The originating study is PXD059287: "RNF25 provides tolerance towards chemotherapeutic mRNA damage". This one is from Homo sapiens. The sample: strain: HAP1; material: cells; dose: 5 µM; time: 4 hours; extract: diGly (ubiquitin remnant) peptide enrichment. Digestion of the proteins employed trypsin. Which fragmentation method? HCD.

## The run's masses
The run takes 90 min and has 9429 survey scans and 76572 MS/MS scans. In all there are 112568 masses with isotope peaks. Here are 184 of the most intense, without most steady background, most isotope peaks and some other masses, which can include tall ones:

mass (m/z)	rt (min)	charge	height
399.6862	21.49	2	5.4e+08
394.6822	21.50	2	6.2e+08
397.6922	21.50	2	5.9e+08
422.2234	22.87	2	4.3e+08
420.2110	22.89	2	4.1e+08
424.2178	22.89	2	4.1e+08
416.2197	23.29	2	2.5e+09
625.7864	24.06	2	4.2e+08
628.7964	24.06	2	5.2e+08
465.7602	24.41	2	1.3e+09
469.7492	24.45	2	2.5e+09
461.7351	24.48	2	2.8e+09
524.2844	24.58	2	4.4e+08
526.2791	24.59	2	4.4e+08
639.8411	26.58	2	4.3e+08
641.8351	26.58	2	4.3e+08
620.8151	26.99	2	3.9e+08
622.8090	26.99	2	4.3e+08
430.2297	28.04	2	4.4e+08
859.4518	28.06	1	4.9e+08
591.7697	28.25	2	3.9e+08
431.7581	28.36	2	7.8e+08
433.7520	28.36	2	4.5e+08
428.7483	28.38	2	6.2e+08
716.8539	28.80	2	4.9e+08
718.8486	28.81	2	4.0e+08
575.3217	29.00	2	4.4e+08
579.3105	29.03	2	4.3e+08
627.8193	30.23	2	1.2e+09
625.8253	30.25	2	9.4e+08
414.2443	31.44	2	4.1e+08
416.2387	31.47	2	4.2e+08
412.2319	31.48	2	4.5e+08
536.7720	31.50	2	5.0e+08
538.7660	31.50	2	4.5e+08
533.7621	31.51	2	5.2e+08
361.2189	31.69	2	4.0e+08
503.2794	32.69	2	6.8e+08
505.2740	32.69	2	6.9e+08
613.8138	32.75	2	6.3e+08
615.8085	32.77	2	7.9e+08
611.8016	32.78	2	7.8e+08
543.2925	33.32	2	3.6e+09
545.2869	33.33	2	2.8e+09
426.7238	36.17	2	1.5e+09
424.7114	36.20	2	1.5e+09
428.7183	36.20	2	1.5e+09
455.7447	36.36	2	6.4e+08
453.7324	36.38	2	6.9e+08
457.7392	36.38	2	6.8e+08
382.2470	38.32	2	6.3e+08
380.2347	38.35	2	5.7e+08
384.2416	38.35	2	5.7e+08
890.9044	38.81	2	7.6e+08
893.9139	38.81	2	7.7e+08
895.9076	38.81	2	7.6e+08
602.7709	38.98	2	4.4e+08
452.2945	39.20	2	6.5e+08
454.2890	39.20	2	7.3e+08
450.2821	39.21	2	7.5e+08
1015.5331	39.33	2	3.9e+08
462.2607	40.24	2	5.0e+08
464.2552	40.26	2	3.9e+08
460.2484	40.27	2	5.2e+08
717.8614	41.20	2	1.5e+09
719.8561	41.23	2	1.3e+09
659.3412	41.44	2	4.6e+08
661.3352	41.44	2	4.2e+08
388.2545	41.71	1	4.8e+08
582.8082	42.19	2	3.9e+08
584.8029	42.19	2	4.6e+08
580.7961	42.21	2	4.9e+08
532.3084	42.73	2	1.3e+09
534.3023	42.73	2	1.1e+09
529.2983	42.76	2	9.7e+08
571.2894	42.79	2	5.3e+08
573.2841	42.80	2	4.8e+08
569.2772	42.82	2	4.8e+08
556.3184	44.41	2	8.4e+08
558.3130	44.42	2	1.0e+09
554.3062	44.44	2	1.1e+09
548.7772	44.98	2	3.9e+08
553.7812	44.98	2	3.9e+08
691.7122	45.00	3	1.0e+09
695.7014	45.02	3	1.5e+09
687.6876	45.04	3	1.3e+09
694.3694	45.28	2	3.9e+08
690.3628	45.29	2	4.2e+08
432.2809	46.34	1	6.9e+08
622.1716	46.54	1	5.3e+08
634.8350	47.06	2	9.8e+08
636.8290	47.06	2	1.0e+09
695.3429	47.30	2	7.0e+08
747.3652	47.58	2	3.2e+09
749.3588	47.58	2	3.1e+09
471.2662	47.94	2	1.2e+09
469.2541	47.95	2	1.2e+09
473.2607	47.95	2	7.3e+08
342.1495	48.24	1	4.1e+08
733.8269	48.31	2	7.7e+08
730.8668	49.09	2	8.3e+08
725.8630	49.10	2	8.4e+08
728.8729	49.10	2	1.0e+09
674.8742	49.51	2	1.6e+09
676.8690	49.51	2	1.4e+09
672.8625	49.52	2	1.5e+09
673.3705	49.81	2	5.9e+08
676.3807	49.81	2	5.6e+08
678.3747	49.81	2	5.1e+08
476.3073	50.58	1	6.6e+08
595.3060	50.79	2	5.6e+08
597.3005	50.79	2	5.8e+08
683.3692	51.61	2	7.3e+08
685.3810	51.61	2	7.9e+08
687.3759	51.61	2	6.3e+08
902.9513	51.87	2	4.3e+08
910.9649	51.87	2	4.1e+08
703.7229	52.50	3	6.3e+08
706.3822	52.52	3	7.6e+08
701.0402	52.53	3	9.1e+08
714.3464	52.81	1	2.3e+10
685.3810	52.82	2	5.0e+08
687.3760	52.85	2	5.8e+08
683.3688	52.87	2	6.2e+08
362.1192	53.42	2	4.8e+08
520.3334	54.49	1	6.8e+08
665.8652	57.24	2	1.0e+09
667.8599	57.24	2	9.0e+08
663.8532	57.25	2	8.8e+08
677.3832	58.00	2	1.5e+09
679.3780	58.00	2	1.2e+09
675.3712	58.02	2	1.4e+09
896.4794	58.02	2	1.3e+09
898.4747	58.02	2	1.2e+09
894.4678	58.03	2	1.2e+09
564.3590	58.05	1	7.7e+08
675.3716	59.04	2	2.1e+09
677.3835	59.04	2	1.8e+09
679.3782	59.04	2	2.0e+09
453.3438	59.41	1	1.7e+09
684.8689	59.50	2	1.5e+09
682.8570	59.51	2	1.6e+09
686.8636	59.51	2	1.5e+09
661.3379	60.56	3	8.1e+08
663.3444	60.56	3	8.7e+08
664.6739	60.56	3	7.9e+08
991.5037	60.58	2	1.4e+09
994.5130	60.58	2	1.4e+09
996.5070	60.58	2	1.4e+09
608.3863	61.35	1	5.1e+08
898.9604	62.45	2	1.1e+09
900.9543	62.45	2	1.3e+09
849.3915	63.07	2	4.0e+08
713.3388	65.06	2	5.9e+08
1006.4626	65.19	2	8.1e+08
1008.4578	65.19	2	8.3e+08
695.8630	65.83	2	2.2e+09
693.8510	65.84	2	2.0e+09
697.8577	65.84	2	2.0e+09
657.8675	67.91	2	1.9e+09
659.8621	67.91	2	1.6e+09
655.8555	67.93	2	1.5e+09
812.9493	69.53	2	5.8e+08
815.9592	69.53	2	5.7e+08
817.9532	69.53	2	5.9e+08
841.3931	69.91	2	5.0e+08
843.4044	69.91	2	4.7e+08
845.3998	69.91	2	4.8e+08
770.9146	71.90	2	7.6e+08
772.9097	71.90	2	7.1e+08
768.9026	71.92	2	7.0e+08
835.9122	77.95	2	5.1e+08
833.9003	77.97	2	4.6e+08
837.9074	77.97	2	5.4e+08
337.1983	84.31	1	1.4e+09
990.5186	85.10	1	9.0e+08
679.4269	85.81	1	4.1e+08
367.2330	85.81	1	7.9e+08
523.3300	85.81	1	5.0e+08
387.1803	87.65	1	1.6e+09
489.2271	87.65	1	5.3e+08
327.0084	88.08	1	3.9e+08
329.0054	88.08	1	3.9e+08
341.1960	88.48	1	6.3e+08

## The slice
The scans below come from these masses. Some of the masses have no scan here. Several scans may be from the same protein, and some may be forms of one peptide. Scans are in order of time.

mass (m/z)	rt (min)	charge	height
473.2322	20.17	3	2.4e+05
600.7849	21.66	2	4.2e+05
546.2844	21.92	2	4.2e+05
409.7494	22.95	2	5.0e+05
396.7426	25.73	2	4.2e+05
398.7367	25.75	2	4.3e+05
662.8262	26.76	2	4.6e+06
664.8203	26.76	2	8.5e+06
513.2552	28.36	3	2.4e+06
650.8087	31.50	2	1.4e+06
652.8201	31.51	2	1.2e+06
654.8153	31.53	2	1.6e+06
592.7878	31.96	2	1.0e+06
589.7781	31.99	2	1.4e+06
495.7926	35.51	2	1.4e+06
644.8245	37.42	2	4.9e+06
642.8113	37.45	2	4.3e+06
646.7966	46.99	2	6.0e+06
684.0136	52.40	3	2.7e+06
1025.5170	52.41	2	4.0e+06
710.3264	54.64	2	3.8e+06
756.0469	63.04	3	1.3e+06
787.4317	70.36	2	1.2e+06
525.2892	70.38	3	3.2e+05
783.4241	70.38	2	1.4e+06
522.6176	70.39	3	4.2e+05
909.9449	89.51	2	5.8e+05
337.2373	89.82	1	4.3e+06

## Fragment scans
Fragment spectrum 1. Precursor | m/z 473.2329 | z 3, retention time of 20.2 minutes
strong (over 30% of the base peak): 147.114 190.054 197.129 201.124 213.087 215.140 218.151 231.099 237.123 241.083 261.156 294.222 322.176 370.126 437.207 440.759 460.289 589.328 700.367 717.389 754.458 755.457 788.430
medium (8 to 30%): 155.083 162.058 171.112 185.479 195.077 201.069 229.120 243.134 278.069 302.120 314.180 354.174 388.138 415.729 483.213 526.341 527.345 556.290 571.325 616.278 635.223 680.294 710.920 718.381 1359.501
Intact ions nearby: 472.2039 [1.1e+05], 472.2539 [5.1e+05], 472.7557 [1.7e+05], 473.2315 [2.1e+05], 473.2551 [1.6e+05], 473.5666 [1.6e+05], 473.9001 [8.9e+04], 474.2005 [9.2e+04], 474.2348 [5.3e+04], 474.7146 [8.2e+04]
Assignments: 147.11 is y(1), 218.15 is y(2), 460.29 is y(3), 589.33 is y(4), 717.39 is y(5), 788.43 is y(6), 388.14 is b(3), 201.12 is y(2)-NH3, 571.33 is y(4)-H2O, 700.37 is y(5)-NH3, 241.08 is b(2)-H2O, 370.13 is b(3)-H2O, 483.21 is b(4)-H2O, 231.10 is a(2)
Candidate: EEEIEAQEK(gg)AK
Match probability: 99%

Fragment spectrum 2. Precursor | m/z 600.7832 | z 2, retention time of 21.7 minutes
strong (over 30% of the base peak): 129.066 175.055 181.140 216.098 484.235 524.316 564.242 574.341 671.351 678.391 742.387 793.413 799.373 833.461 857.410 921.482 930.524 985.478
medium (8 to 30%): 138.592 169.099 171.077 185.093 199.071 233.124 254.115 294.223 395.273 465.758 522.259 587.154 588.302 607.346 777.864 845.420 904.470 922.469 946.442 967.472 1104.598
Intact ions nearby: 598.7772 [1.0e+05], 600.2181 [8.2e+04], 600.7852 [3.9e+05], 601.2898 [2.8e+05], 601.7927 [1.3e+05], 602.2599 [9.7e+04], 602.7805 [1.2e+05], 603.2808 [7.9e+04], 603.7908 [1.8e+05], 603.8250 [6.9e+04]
Assignments: 181.14 is y(1), 294.22 is y(2), 395.27 is y(3), 524.32 is y(4), 671.35 is y(5), 742.39 is y(6), 857.41 is y(7), 985.48 is y(8), 216.10 is b(2), 678.39 is y(6)-CH4SO, 793.41 is y(7)-CH4SO, 967.47 is y(8)-H2O, 484.24 is y(8)-H2O++, 199.07 is b(2)-NH3
Candidate: TNQDAM(ox)ETLR(+6)
Match probability: 99%

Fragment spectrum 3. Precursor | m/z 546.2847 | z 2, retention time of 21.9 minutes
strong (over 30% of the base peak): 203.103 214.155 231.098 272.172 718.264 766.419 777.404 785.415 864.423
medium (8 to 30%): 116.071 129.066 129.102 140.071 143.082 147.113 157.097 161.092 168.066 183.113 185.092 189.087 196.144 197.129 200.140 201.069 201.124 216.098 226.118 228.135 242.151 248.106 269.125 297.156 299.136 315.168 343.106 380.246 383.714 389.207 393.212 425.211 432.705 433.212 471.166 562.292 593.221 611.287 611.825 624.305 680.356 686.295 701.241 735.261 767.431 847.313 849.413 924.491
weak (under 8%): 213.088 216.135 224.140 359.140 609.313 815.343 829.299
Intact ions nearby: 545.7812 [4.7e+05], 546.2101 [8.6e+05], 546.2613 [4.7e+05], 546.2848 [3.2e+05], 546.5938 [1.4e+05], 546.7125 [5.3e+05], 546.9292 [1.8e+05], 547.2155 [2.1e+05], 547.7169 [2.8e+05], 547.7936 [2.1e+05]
Assignments: none
Candidate: unknown

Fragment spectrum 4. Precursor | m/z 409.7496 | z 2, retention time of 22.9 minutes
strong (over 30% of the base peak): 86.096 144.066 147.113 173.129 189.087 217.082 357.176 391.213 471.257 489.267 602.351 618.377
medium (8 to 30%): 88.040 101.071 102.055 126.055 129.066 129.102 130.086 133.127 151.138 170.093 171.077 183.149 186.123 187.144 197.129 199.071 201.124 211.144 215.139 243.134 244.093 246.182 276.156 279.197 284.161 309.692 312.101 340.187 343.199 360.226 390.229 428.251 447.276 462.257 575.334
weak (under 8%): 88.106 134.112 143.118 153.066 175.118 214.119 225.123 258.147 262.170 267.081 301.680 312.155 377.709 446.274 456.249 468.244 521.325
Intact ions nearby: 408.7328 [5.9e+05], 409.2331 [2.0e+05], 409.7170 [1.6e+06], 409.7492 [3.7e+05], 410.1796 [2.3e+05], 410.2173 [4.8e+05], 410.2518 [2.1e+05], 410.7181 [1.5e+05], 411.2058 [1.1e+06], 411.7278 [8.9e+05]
Assignments: 151.14 is y(1), 279.20 is y(2), 521.33 is y(4), 618.38 is y(5), 309.69 is y(5)++, 201.12 is b(2), 133.13 is y(1)-H2O, 134.11 is y(1)-NH3, 262.17 is y(2)-NH3, 390.23 is y(3)-H2O, 391.21 is y(3)-NH3, 173.13 is a(2), 340.19 is int. PIE, 468.24 is int. PIEQ, 86.10 is imm(L/I), 101.07 is imm(Q), 102.06 is imm(E)
Candidate: TVPIEQK(+4)
Match probability: 95%

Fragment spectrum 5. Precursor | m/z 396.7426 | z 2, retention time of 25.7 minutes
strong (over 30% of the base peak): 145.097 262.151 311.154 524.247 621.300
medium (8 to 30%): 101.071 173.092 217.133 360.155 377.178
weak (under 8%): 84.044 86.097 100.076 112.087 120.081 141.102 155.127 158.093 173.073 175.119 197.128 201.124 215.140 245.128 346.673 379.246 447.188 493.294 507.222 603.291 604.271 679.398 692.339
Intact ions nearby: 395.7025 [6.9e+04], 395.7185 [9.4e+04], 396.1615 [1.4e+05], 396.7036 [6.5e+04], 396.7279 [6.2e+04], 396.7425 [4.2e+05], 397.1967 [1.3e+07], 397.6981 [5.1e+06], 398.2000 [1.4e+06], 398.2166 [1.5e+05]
Assignments: 493.29 is y(4), 679.40 is y(6), 201.12 is b(2), 84.04 is imm(Q-NH3), 86.10 is imm(L/I), 101.07 is imm(Q)
Candidate: LSVVDQK(+4)
Match probability: 35%

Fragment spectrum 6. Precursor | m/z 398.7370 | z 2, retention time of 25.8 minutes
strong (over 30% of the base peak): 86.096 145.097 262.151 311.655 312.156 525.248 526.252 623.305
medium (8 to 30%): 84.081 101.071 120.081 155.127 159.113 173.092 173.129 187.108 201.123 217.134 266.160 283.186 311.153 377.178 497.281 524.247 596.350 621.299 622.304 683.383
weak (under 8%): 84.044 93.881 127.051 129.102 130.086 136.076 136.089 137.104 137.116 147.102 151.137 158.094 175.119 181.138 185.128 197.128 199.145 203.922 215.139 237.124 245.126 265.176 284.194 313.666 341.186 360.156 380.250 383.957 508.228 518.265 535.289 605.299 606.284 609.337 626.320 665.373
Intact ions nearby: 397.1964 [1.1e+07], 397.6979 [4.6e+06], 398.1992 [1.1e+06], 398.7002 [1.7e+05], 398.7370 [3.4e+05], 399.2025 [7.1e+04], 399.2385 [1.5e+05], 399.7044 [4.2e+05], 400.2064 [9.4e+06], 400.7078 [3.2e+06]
Assignments: 155.13 is y(1), 283.19 is y(2), 497.28 is y(4), 596.35 is y(5), 683.38 is y(6), 201.12 is b(2), 137.12 is y(1)-H2O, 265.18 is y(2)-H2O, 266.16 is y(2)-NH3, 665.37 is y(6)-H2O, 173.13 is a(2), 84.04 is imm(Q-NH3), 86.10 is imm(L/I), 101.07 is imm(Q)
Candidate: LSVVDQK(+8)
Match probability: 85%

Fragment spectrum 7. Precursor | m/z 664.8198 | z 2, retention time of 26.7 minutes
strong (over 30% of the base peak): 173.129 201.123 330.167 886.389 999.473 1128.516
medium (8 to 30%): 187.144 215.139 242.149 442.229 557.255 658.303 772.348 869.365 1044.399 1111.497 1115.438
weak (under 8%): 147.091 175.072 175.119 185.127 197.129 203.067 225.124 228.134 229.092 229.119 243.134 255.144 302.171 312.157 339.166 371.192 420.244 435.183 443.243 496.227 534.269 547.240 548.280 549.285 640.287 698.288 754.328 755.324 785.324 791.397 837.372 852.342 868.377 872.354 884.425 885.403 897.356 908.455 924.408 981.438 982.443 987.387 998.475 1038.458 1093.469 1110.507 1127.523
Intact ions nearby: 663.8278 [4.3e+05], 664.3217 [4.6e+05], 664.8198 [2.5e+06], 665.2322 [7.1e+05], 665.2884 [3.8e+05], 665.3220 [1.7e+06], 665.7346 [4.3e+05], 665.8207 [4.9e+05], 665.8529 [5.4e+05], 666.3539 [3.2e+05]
Assignments: 185.13 is y(1), 242.15 is y(2), 371.19 is y(3), 442.23 is y(4), 557.26 is y(5), 658.30 is y(6), 772.35 is y(7), 886.39 is y(8), 999.47 is y(9), 1128.52 is y(10), 201.12 is b(2), 330.17 is b(3), 225.12 is y(2)-NH3, 640.29 is y(6)-H2O, 755.32 is y(7)-NH3, 868.38 is y(8)-H2O, 869.37 is y(8)-NH3, 435.18 is y(8)-NH3++, 982.44 is y(9)-NH3, 1110.51 is y(10)-H2O, 1111.50 is y(10)-NH3, 312.16 is b(3)-H2O, 173.13 is a(2), 302.17 is a(3), 215.14 is int. EI-CO, 228.13 is int. IN, 229.09 is int. NN, 229.12 is int. VE, 243.13 is int. EI
Candidate: TVEINNTDAEGR(+10)
Match probability: 99%

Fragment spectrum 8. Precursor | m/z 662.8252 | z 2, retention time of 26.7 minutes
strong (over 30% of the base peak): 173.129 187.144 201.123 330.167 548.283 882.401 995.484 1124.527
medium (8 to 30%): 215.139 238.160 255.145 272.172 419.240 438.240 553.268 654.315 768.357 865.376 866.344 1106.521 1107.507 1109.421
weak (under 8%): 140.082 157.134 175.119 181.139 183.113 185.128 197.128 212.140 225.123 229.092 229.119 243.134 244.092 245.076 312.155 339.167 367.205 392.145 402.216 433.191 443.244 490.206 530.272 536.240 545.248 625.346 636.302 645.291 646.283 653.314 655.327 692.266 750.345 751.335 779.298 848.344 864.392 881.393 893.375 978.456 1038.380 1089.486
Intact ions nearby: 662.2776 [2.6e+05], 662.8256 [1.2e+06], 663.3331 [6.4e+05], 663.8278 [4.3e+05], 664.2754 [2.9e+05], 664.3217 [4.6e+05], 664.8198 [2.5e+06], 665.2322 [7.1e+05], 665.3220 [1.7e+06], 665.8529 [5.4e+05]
Against scan 7, the neutral mass is about 3.99 Da lighter. The peaks in common include that scan's b(2) and b(3). Moved by the same mass: that scan's y(1) to 181.14, y(2) to 238.16, y(3) to 367.21, y(4) to 438.24, y(5) to 553.27.
Assignments: 181.14 is y(1), 238.16 is y(2), 367.21 is y(3), 438.24 is y(4), 553.27 is y(5), 654.32 is y(6), 768.36 is y(7), 882.40 is y(8), 995.48 is y(9), 1124.53 is y(10), 201.12 is b(2), 330.17 is b(3), 536.24 is y(5)-NH3, 636.30 is y(6)-H2O, 750.35 is y(7)-H2O, 751.34 is y(7)-NH3, 864.39 is y(8)-H2O, 865.38 is y(8)-NH3, 433.19 is y(8)-NH3++, 978.46 is y(9)-NH3, 1106.52 is y(10)-H2O, 1107.51 is y(10)-NH3, 183.11 is b(2)-H2O, 312.16 is b(3)-H2O, 173.13 is a(2), 215.14 is int. EI-CO, 225.12 is int. EI-H2O, 229.09 is int. NN, 229.12 is int. VE, 243.13 is int. EI
Candidate: TVEINNTDAEGR(+6)
Match probability: 99%

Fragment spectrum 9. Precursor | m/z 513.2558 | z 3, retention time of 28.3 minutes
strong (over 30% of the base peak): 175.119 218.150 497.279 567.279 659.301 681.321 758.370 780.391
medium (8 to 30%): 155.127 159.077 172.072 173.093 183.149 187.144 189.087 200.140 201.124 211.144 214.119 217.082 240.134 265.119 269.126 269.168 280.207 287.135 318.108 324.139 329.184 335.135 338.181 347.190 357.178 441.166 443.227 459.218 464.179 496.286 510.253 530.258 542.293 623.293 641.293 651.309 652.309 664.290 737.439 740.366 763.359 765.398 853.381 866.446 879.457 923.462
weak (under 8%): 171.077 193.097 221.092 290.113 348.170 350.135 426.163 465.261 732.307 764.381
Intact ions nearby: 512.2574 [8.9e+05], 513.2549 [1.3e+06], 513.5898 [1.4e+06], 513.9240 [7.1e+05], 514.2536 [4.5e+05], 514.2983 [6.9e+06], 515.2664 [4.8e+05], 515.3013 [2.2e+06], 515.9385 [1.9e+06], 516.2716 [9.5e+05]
Assignments: 218.15 is y(2), 347.19 is y(3), 510.25 is y(4), 567.28 is y(5), 681.32 is y(6), 780.39 is y(7), 879.46 is y(8), 217.08 is b(2), 459.22 is b(3), 530.26 is b(4), 659.30 is b(5), 758.37 is b(6), 200.14 is y(2)-H2O, 201.12 is y(2)-NH3, 329.18 is y(3)-H2O, 664.29 is y(6)-NH3, 763.36 is y(7)-NH3, 641.29 is b(5)-H2O, 189.09 is a(2), 172.07 is int. NG, 193.10 is int. GY-CO, 214.12 is int. VN, 221.09 is int. GY, 335.14 is int. NGY, 350.14 is int. GYE, 443.23 is int. K(gg)AE, 464.18 is int. NGYE, 542.29 is int. K(gg)AEV
Candidate: TDK(gg)AEVVNGYEAK
Match probability: 99%

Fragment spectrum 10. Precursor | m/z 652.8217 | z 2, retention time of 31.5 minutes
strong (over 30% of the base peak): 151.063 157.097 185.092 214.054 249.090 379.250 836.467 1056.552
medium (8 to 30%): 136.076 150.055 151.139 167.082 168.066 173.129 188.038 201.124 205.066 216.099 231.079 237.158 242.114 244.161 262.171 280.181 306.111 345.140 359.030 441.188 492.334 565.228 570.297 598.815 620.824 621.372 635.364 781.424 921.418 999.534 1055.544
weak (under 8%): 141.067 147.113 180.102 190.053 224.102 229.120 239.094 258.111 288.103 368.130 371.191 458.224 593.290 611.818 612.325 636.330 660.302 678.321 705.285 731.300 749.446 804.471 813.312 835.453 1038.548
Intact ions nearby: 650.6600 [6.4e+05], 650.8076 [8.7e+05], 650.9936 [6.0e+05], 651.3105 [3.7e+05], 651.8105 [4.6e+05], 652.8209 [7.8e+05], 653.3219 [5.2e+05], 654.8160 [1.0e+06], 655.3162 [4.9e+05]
Assignments: 151.14 is y(1), 280.18 is y(2), 379.25 is y(3), 492.33 is y(4), 621.37 is y(5), 749.45 is y(6), 836.47 is y(7), 999.53 is y(8), 1056.55 is y(9), 249.09 is b(2), 306.11 is b(3), 813.31 is b(7), 262.17 is y(2)-H2O, 1038.55 is y(9)-H2O, 593.29 is y(10)-H2O++, 185.09 is b(2)-CH4SO, 231.08 is b(2)-H2O, 242.11 is b(3)-CH4SO, 288.10 is b(3)-H2O, 620.82 is precursor-CH4SO++, 201.12 is int. VE-CO, 205.07 is int. M(ox)G, 216.10 is int. SQ, 229.12 is int. VE, 258.11 is int. QE, 345.14 is int. SQE, 368.13 is int. M(ox)GY, 371.19 is int. QEI, 458.22 is int. SQEI, 136.08 is imm(Y)
Candidate: TM(ox)GYSQEIVEK(+4)
Match probability: 99%

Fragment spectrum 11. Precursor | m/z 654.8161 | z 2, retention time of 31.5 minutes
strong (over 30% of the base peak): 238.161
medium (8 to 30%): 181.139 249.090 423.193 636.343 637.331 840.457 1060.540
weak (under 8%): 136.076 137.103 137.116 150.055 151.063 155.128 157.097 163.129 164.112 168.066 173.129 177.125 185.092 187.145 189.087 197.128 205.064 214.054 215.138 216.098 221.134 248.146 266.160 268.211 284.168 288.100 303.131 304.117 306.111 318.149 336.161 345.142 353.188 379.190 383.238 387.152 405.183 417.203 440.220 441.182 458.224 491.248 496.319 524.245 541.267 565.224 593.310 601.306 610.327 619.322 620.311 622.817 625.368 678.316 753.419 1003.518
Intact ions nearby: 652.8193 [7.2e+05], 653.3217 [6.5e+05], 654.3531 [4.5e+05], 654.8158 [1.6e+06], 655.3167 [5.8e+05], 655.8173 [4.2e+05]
Compared with scan 10, this peptide measures about 3.99 Da heavier. The peaks in common include scan 10's b(2) and b(3). Moved by the same mass: that scan's y(1) to 155.13, y(2) to 284.17, y(3) to 383.24, y(4) to 496.32, y(5) to 625.37.
Assignments: 155.13 is y(1), 284.17 is y(2), 383.24 is y(3), 496.32 is y(4), 625.37 is y(5), 753.42 is y(6), 840.46 is y(7), 1003.52 is y(8), 1060.54 is y(9), 249.09 is b(2), 306.11 is b(3), 137.12 is y(1)-H2O, 266.16 is y(2)-H2O, 185.09 is b(2)-CH4SO, 288.10 is b(3)-H2O, 622.82 is precursor-CH4SO++, 136.08 is imm(Y)
Candidate: TM(ox)GYSQEIVEK(+8)
Match probability: 99%

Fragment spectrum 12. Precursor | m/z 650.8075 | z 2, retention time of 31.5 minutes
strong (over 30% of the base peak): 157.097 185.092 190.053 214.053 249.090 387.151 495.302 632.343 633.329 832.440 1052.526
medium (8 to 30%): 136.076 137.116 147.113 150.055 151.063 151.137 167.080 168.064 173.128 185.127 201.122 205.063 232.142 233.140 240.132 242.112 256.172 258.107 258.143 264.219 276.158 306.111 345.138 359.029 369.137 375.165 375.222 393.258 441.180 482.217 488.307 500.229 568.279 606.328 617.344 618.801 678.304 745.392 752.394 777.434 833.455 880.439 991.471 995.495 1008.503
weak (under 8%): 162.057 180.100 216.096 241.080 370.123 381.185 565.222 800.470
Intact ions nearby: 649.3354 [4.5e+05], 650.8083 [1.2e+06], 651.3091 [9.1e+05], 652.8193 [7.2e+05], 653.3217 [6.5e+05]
Against scan 10, the neutral mass is about 4.03 Da lighter. The peaks in common include scan 10's b(2) and b(3). Moved by the same mass: that scan's y(1) to 147.11, y(2) to 276.16, y(3) to 375.22, y(4) to 488.31, y(5) to 617.34.
Assignments: 147.11 is y(1), 276.16 is y(2), 375.22 is y(3), 488.31 is y(4), 617.34 is y(5), 832.44 is y(7), 995.50 is y(8), 1052.53 is y(9), 249.09 is b(2), 306.11 is b(3), 258.14 is y(2)-H2O, 185.09 is b(2)-CH4SO, 242.11 is b(3)-CH4SO, 345.14 is int. SQE, 136.08 is imm(Y)
Candidate: TM(ox)GYSQEIVEK
Match probability: 99%

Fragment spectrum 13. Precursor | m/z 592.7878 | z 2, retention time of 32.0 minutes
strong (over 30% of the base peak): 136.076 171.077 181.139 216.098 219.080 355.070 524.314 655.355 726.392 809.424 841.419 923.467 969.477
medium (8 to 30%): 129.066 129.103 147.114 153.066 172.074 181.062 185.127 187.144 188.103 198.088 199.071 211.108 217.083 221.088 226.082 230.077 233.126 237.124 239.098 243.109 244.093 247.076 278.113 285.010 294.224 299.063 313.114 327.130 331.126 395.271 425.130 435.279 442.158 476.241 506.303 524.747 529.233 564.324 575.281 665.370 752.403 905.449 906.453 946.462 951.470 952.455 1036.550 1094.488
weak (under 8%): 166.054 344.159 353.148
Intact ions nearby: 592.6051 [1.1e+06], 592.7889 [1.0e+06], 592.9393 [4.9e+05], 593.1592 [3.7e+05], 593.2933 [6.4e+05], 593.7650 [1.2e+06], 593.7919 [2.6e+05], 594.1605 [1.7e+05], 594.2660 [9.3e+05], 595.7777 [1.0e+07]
Compared with scan 2, the neutral mass is about 15.99 Da lighter. The peaks in common include that scan's b(2), y(1), y(2), y(3) and y(4). Shifted by that mass: scan 2's y(5) to 655.36, y(6) to 726.39, y(7) to 841.42, y(8) to 969.48.
Assignments: 181.14 is y(1), 294.22 is y(2), 395.27 is y(3), 524.31 is y(4), 655.36 is y(5), 726.39 is y(6), 841.42 is y(7), 969.48 is y(8), 216.10 is b(2), 344.16 is b(3), 506.30 is y(4)-H2O, 951.47 is y(8)-H2O, 952.46 is y(8)-NH3, 476.24 is y(8)-H2O++, 198.09 is b(2)-H2O, 199.07 is b(2)-NH3, 327.13 is b(3)-NH3, 442.16 is b(4)-NH3, 188.10 is a(2), 243.11 is int. NQ, 244.09 is int. QD
Candidate: TNQDAMETLR(+6)
Match probability: 99%

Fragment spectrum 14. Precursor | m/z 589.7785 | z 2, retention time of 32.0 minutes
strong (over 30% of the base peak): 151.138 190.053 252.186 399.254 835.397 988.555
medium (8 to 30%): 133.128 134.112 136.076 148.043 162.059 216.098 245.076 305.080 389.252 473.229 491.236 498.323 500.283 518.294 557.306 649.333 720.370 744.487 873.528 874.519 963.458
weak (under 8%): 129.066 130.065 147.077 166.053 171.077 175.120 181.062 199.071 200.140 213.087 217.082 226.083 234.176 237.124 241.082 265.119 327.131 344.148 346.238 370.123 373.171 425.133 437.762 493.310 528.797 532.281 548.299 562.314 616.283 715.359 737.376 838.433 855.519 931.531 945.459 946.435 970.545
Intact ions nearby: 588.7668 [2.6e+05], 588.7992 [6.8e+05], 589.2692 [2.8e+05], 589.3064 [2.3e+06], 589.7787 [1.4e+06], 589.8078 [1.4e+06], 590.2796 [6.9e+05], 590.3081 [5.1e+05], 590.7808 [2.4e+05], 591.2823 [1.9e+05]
Against scan 13, the neutral mass is about 6.02 Da lighter. Shared peaks include scan 13's b(2). Moved by the same mass: that scan's y(1) to 175.12, y(3) to 389.25, y(4) to 518.29, y(5) to 649.33, y(6) to 720.37.
Assignments: 175.12 is y(1), 389.25 is y(3), 518.29 is y(4), 649.33 is y(5), 720.37 is y(6), 835.40 is y(7), 963.46 is y(8), 216.10 is b(2), 500.28 is y(4)-H2O, 945.46 is y(8)-H2O, 946.44 is y(8)-NH3, 473.23 is y(8)-H2O++, 199.07 is b(2)-NH3, 327.13 is b(3)-NH3
Candidate: TNQDAMETLR
Match probability: 99%

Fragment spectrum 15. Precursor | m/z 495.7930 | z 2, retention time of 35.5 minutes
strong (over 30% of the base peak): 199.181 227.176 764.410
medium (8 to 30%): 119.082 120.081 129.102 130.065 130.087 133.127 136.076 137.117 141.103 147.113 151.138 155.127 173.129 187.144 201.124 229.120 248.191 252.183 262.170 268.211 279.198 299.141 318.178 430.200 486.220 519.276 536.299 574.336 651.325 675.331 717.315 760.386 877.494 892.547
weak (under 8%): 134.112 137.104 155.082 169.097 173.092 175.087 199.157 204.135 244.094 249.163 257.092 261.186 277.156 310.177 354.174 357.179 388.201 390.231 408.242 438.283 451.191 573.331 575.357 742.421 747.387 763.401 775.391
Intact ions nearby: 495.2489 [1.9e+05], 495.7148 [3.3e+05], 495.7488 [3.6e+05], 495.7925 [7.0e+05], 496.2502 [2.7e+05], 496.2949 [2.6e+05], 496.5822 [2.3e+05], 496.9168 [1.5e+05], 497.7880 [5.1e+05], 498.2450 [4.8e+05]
Assignments: 151.14 is y(1), 279.20 is y(2), 408.24 is y(3), 536.30 is y(4), 651.33 is y(5), 764.41 is y(6), 877.49 is y(7), 227.18 is b(2), 133.13 is y(1)-H2O, 134.11 is y(1)-NH3, 261.19 is y(2)-H2O, 262.17 is y(2)-NH3, 390.23 is y(3)-H2O, 519.28 is y(4)-NH3, 747.39 is y(6)-NH3, 199.18 is a(2), 201.12 is int. LD-CO, 229.12 is int. LD, 244.09 is int. DQ, 357.18 is int. LDQ, 486.22 is int. LDQE
Candidate: LLLDQEQK(+4)
Match probability: 99%

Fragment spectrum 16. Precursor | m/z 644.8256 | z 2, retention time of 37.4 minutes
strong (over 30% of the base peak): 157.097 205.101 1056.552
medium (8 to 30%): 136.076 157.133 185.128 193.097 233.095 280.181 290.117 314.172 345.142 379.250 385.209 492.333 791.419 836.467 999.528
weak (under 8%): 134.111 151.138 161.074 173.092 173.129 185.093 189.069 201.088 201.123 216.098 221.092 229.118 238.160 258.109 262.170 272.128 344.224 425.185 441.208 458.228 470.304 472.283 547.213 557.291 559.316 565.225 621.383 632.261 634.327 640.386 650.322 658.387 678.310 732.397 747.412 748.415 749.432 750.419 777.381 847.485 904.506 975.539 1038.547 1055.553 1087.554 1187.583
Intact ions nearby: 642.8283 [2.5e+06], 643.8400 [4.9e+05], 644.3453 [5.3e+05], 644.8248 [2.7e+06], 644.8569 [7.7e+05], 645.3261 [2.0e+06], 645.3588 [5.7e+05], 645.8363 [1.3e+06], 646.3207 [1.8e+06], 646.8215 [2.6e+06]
Against scan 10, this peptide measures about 15.99 Da lighter. Shared peaks include that scan's y(2), y(3), y(4), y(5), y(6), y(7), y(8) and y(9). Moved by the same mass: that scan's b(2) to 233.10, b(3) to 290.12.
Assignments: 151.14 is y(1), 280.18 is y(2), 379.25 is y(3), 492.33 is y(4), 621.38 is y(5), 749.43 is y(6), 836.47 is y(7), 999.53 is y(8), 1056.55 is y(9), 1187.58 is y(10), 233.10 is b(2), 290.12 is b(3), 134.11 is y(1)-NH3, 262.17 is y(2)-H2O, 1038.55 is y(9)-H2O, 205.10 is a(2), 161.07 is int. MG-CO, 189.07 is int. MG, 193.10 is int. GY-CO, 201.12 is int. VE-CO, 216.10 is int. SQ, 221.09 is int. GY, 229.12 is int. VE, 258.11 is int. QE, 345.14 is int. SQE, 458.23 is int. SQEI, 136.08 is imm(Y)
Candidate: TMGYSQEIVEK(+4)
Match probability: 99%

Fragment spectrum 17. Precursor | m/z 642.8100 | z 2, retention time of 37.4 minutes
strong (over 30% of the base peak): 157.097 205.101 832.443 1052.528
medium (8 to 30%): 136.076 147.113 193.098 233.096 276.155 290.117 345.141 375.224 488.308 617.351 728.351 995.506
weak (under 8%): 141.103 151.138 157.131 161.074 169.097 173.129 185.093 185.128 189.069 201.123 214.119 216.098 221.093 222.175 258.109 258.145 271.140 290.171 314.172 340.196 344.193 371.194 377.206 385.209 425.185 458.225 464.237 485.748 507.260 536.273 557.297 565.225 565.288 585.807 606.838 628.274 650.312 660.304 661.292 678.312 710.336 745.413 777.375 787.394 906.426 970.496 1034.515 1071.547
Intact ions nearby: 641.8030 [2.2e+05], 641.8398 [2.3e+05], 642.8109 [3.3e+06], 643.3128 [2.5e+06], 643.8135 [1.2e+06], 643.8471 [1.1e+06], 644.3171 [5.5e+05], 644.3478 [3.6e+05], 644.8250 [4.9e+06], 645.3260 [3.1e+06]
Relative to scan 16, this peptide measures about 4.03 Da lighter. Recurring here: scan 16's b(2) and b(3). Moved by the same mass: that scan's y(2) to 276.16, y(3) to 375.22, y(4) to 488.31, y(5) to 617.35, y(6) to 745.41.
Assignments: 147.11 is y(1), 276.16 is y(2), 375.22 is y(3), 488.31 is y(4), 617.35 is y(5), 745.41 is y(6), 832.44 is y(7), 995.51 is y(8), 1052.53 is y(9), 233.10 is b(2), 290.12 is b(3), 258.15 is y(2)-H2O, 1034.52 is y(9)-H2O, 205.10 is a(2), 161.07 is int. MG-CO, 189.07 is int. MG, 193.10 is int. GY-CO, 216.10 is int. SQ, 221.09 is int. GY, 258.11 is int. QE, 345.14 is int. SQE, 371.19 is int. QEI, 458.23 is int. SQEI, 136.08 is imm(Y)
Candidate: TMGYSQEIVEK
Match probability: 99%

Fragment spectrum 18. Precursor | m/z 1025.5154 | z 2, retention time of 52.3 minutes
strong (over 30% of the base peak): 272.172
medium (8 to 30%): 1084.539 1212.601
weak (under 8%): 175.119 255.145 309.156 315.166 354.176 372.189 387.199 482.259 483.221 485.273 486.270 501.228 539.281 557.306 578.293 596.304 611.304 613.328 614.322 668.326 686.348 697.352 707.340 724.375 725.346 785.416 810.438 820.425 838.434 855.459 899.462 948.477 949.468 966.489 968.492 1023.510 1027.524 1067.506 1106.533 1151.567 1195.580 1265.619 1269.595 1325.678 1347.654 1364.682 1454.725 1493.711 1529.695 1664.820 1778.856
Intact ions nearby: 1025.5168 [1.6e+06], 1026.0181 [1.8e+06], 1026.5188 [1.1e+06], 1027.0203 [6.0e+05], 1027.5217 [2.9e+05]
Assignments: 175.12 is y(1), 272.17 is y(2), 387.20 is y(3), 486.27 is y(4), 557.31 is y(5), 686.35 is y(6), 785.42 is y(7), 899.46 is y(8), 1027.52 is y(9), 1084.54 is y(10), 1212.60 is y(11), 1325.68 is y(12), 1454.73 is y(13), 596.30 is b(4), 725.35 is b(5), 838.43 is b(6), 966.49 is b(7), 1023.51 is b(8), 1151.57 is b(9), 1265.62 is b(10), 1364.68 is b(11), 1493.71 is b(12), 1778.86 is b(15), 255.15 is y(2)-NH3, 1067.51 is y(10)-NH3, 1195.58 is y(11)-NH3, 578.29 is b(4)-H2O, 707.34 is b(5)-H2O, 820.43 is b(6)-H2O, 948.48 is b(7)-H2O, 949.47 is b(7)-NH3, 1347.65 is b(11)-NH3, 697.35 is a(5), 810.44 is a(6), 354.18 is int. EK(gg)-H2O, 372.19 is int. EK(gg), 483.22 is int. EK(gg)E-H2O, 485.27 is int. LEK(gg), 501.23 is int. EK(gg)E, 613.33 is int. K(gg)ELQ
Candidate: (pyro)-QLEK(gg)ELQGQNVEAVDPR
Match probability: 99%

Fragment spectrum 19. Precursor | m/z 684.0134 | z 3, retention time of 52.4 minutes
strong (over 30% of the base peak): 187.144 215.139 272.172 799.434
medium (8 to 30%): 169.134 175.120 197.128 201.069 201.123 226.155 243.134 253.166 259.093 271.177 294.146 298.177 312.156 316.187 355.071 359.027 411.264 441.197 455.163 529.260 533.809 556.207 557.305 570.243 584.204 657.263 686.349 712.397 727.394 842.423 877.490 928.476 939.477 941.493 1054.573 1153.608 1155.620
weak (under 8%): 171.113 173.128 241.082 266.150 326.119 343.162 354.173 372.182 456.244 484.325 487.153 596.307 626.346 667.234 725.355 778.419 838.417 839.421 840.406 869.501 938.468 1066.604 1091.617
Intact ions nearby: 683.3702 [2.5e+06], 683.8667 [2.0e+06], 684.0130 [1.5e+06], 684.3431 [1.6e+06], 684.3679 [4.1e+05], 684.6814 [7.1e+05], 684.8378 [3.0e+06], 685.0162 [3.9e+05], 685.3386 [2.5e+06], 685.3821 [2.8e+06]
Same neutral mass as scan 18, in a different charge state and at about the same time. Recurring here: that scan's b(4), b(5), b(6), y(1), y(2), y(5) and y(6).
Assignments: 175.12 is y(1), 272.17 is y(2), 557.31 is y(5), 686.35 is y(6), 354.17 is b(3), 596.31 is b(4), 725.36 is b(5), 838.42 is b(6), 938.47 is b(16)++, 840.41 is y(14)-NH3++, 197.13 is a(2), 312.16 is int. VDP, 343.16 is int. NVE
Candidate: (pyro)-QLEK(gg)ELQGQNVEAVDPR
Match probability: 99%

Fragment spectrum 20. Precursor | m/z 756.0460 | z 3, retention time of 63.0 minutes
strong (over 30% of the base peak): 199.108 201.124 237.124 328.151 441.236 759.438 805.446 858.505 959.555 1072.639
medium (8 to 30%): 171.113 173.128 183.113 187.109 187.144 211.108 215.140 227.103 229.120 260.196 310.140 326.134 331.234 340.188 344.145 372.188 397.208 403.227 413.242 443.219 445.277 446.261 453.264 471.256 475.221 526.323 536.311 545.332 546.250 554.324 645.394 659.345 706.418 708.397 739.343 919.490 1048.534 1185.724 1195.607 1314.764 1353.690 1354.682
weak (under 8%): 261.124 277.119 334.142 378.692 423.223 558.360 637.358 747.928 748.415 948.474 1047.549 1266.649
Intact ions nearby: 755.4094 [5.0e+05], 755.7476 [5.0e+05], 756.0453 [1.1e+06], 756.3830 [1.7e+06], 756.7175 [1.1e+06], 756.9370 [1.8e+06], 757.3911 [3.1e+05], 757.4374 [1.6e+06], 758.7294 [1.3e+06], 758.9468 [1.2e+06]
Assignments: 260.20 is y(2), 331.23 is y(3), 446.26 is y(4), 545.33 is y(5), 708.40 is y(6), 805.45 is y(7), 403.23 is y(7)++, 919.49 is y(8), 1048.53 is y(9), 1195.61 is y(10), 1266.65 is y(11), 1353.69 is y(12), 229.12 is b(2), 344.15 is b(3), 443.22 is b(4), 211.11 is b(2)-H2O, 326.13 is b(3)-H2O, 201.12 is a(2), 471.26 is int. VEK(gg), 475.22 is int. PYVD, 659.35 is int. PYVDAI, 1354.68 is y(12) isotope
Candidate: EVDVEK(gg)VSAFENPYVDAIK
Match probability: 99%

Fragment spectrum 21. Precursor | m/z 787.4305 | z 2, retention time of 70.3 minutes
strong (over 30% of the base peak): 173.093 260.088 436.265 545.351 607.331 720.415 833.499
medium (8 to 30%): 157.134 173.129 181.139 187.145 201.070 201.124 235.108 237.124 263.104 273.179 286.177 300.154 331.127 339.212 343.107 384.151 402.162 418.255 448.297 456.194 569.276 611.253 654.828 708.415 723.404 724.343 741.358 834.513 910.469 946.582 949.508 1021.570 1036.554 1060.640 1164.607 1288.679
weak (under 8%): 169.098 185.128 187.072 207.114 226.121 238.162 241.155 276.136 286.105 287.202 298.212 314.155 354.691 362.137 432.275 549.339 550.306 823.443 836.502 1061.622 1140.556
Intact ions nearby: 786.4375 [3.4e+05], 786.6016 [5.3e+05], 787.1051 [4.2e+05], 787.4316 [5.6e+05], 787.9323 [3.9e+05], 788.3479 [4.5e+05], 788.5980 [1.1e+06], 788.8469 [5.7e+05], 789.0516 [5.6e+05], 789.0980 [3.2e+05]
Assignments: 339.21 is y(3), 436.27 is y(4), 550.31 is y(5), 607.33 is y(6), 720.42 is y(7), 833.50 is y(8), 946.58 is y(9), 1288.68 is y(11), 173.09 is b(2), 286.18 is b(3), 741.36 is b(6), 418.26 is y(4)-H2O, 611.25 is b(5)-NH3, 157.13 is int. AI-CO, 185.13 is int. AI, 343.11 is int. C[+125.0477]N, 456.19 is int. IC[+125.0477]N, 569.28 is int. IC[+125.0477]NL
Candidate: TAIC[+125.0477]NLILGNPPSK[+8.0142]
Match probability: 90%

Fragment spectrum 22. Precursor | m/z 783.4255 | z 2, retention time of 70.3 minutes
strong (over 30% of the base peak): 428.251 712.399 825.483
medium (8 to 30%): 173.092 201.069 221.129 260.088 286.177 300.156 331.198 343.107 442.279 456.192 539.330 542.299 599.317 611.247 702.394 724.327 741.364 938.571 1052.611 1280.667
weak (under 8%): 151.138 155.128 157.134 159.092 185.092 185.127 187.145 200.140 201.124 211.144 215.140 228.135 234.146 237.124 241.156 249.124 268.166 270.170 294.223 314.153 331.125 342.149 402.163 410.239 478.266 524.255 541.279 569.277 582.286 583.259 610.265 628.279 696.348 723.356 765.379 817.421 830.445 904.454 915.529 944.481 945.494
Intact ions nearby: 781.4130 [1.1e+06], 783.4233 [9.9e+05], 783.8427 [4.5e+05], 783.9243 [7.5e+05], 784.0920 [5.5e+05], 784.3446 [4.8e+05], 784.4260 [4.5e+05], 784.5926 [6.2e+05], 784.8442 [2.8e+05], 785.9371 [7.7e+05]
Relative to scan 21, the neutral mass is about 8.01 Da lighter. Shared peaks include scan 21's b(2), b(3) and b(6). Moved by the same mass: that scan's y(3) to 331.20, y(4) to 428.25, y(5) to 542.30, y(6) to 599.32, y(7) to 712.40.
Assignments: 234.15 is y(2), 331.20 is y(3), 428.25 is y(4), 542.30 is y(5), 599.32 is y(6), 712.40 is y(7), 825.48 is y(8), 938.57 is y(9), 1052.61 is y(10), 1280.67 is y(11), 173.09 is b(2), 286.18 is b(3), 628.28 is b(5), 741.36 is b(6), 410.24 is y(4)-H2O, 582.29 is y(6)-NH3, 268.17 is b(3)-H2O, 610.27 is b(5)-H2O, 611.25 is b(5)-NH3, 723.36 is b(6)-H2O, 724.33 is b(6)-NH3, 157.13 is int. AI-CO, 185.09 is int. PS, 185.13 is int. AI, 200.14 is int. NL-CO, 228.14 is int. NL, 314.15 is int. IC[+125.0477]-CO, 342.15 is int. IC[+125.0477], 343.11 is int. C[+125.0477]N, 456.19 is int. IC[+125.0477]N, 569.28 is int. IC[+125.0477]NL
Candidate: TAIC[+125.0477]NLILGNPPSK
Match probability: 90%

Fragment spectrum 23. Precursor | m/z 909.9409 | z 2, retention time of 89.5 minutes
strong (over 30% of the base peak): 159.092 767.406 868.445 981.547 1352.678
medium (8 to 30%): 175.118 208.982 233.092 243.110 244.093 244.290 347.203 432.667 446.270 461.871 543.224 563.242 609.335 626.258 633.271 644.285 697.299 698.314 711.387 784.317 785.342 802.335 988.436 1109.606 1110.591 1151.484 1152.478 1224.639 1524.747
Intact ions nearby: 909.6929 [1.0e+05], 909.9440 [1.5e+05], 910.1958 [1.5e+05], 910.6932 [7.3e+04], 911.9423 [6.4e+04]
Assignments: none
Candidate: no reliable match

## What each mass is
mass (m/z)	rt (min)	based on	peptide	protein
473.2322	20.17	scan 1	EEEIEAQEK(gg)AK	DNAJC8
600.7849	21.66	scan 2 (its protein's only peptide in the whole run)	TNQDAM(ox)ETLR(+6)	PARD3 (rests on one peptide)
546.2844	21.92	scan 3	unknown	-
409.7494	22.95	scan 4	TVPIEQK(+4)	N4BP1
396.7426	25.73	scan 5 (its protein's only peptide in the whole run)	LSVVDQK(+4) (only a guess)	UTP3, if the peptide is right (rests on one peptide)
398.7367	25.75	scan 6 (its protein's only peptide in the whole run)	LSVVDQK(+8)	UTP3 (rests on one peptide)
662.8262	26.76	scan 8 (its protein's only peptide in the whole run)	TVEINNTDAEGR(+6)	NPEPL1 (rests on one peptide)
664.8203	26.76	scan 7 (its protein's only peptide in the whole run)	TVEINNTDAEGR(+10)	NPEPL1 (rests on one peptide)
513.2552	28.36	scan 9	TDK(gg)AEVVNGYEAK	ANKRD13A
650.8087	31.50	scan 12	TM(ox)GYSQEIVEK	N4BP1
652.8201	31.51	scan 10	TM(ox)GYSQEIVEK(+4)	N4BP1
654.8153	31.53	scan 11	TM(ox)GYSQEIVEK(+8)	N4BP1
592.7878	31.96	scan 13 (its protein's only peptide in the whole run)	TNQDAMETLR(+6)	PARD3 (rests on one peptide)
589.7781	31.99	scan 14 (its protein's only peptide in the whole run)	TNQDAMETLR	PARD3 (rests on one peptide)
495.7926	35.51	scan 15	LLLDQEQK(+4)	DNAJC8
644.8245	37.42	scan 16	TMGYSQEIVEK(+4)	N4BP1
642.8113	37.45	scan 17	TMGYSQEIVEK	N4BP1
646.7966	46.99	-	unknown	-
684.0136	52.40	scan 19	(pyro)-QLEK(gg)ELQGQNVEAVDPR	ANKRD13A
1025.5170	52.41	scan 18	(pyro)-QLEK(gg)ELQGQNVEAVDPR	ANKRD13A
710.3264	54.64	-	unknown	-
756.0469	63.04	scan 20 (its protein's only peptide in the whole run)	EVDVEK(gg)VSAFENPYVDAIK	GNAQ (rests on one peptide)
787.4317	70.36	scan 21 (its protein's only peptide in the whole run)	TAIC[+125.0477]NLILGNPPSK[+8.0142]	PNO1 (rests on one peptide)
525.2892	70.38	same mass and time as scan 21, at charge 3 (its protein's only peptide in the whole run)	TAIC[+125.0477]NLILGNPPSK[+8.0142]	PNO1 (rests on one peptide)
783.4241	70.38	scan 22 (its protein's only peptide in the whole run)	TAIC[+125.0477]NLILGNPPSK	PNO1 (rests on one peptide)
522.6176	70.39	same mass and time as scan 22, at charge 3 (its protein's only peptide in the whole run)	TAIC[+125.0477]NLILGNPPSK	PNO1 (rests on one peptide)
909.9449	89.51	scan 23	unknown	-
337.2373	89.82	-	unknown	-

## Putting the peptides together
- Scans 1 and 15: 2 peptides of DnaJ homolog subfamily C member 8 (DNAJC8, O75937). These scans cover residues 109-116 and 193-203 of its 253 residues.
- Scans 4, 10, 11, 12, 16 and 17: 2 peptides of NEDD4-binding protein 1 (N4BP1, O75113). These scans cover residues 356-366 and 465-471 of its 896 residues.
- Scans 9, 18 and 19: 2 peptides of Ankyrin repeat domain-containing protein 13A (ANKRD13A, Q8IZ07). These scans cover residues 24-40 and 255-267 of its 590 residues.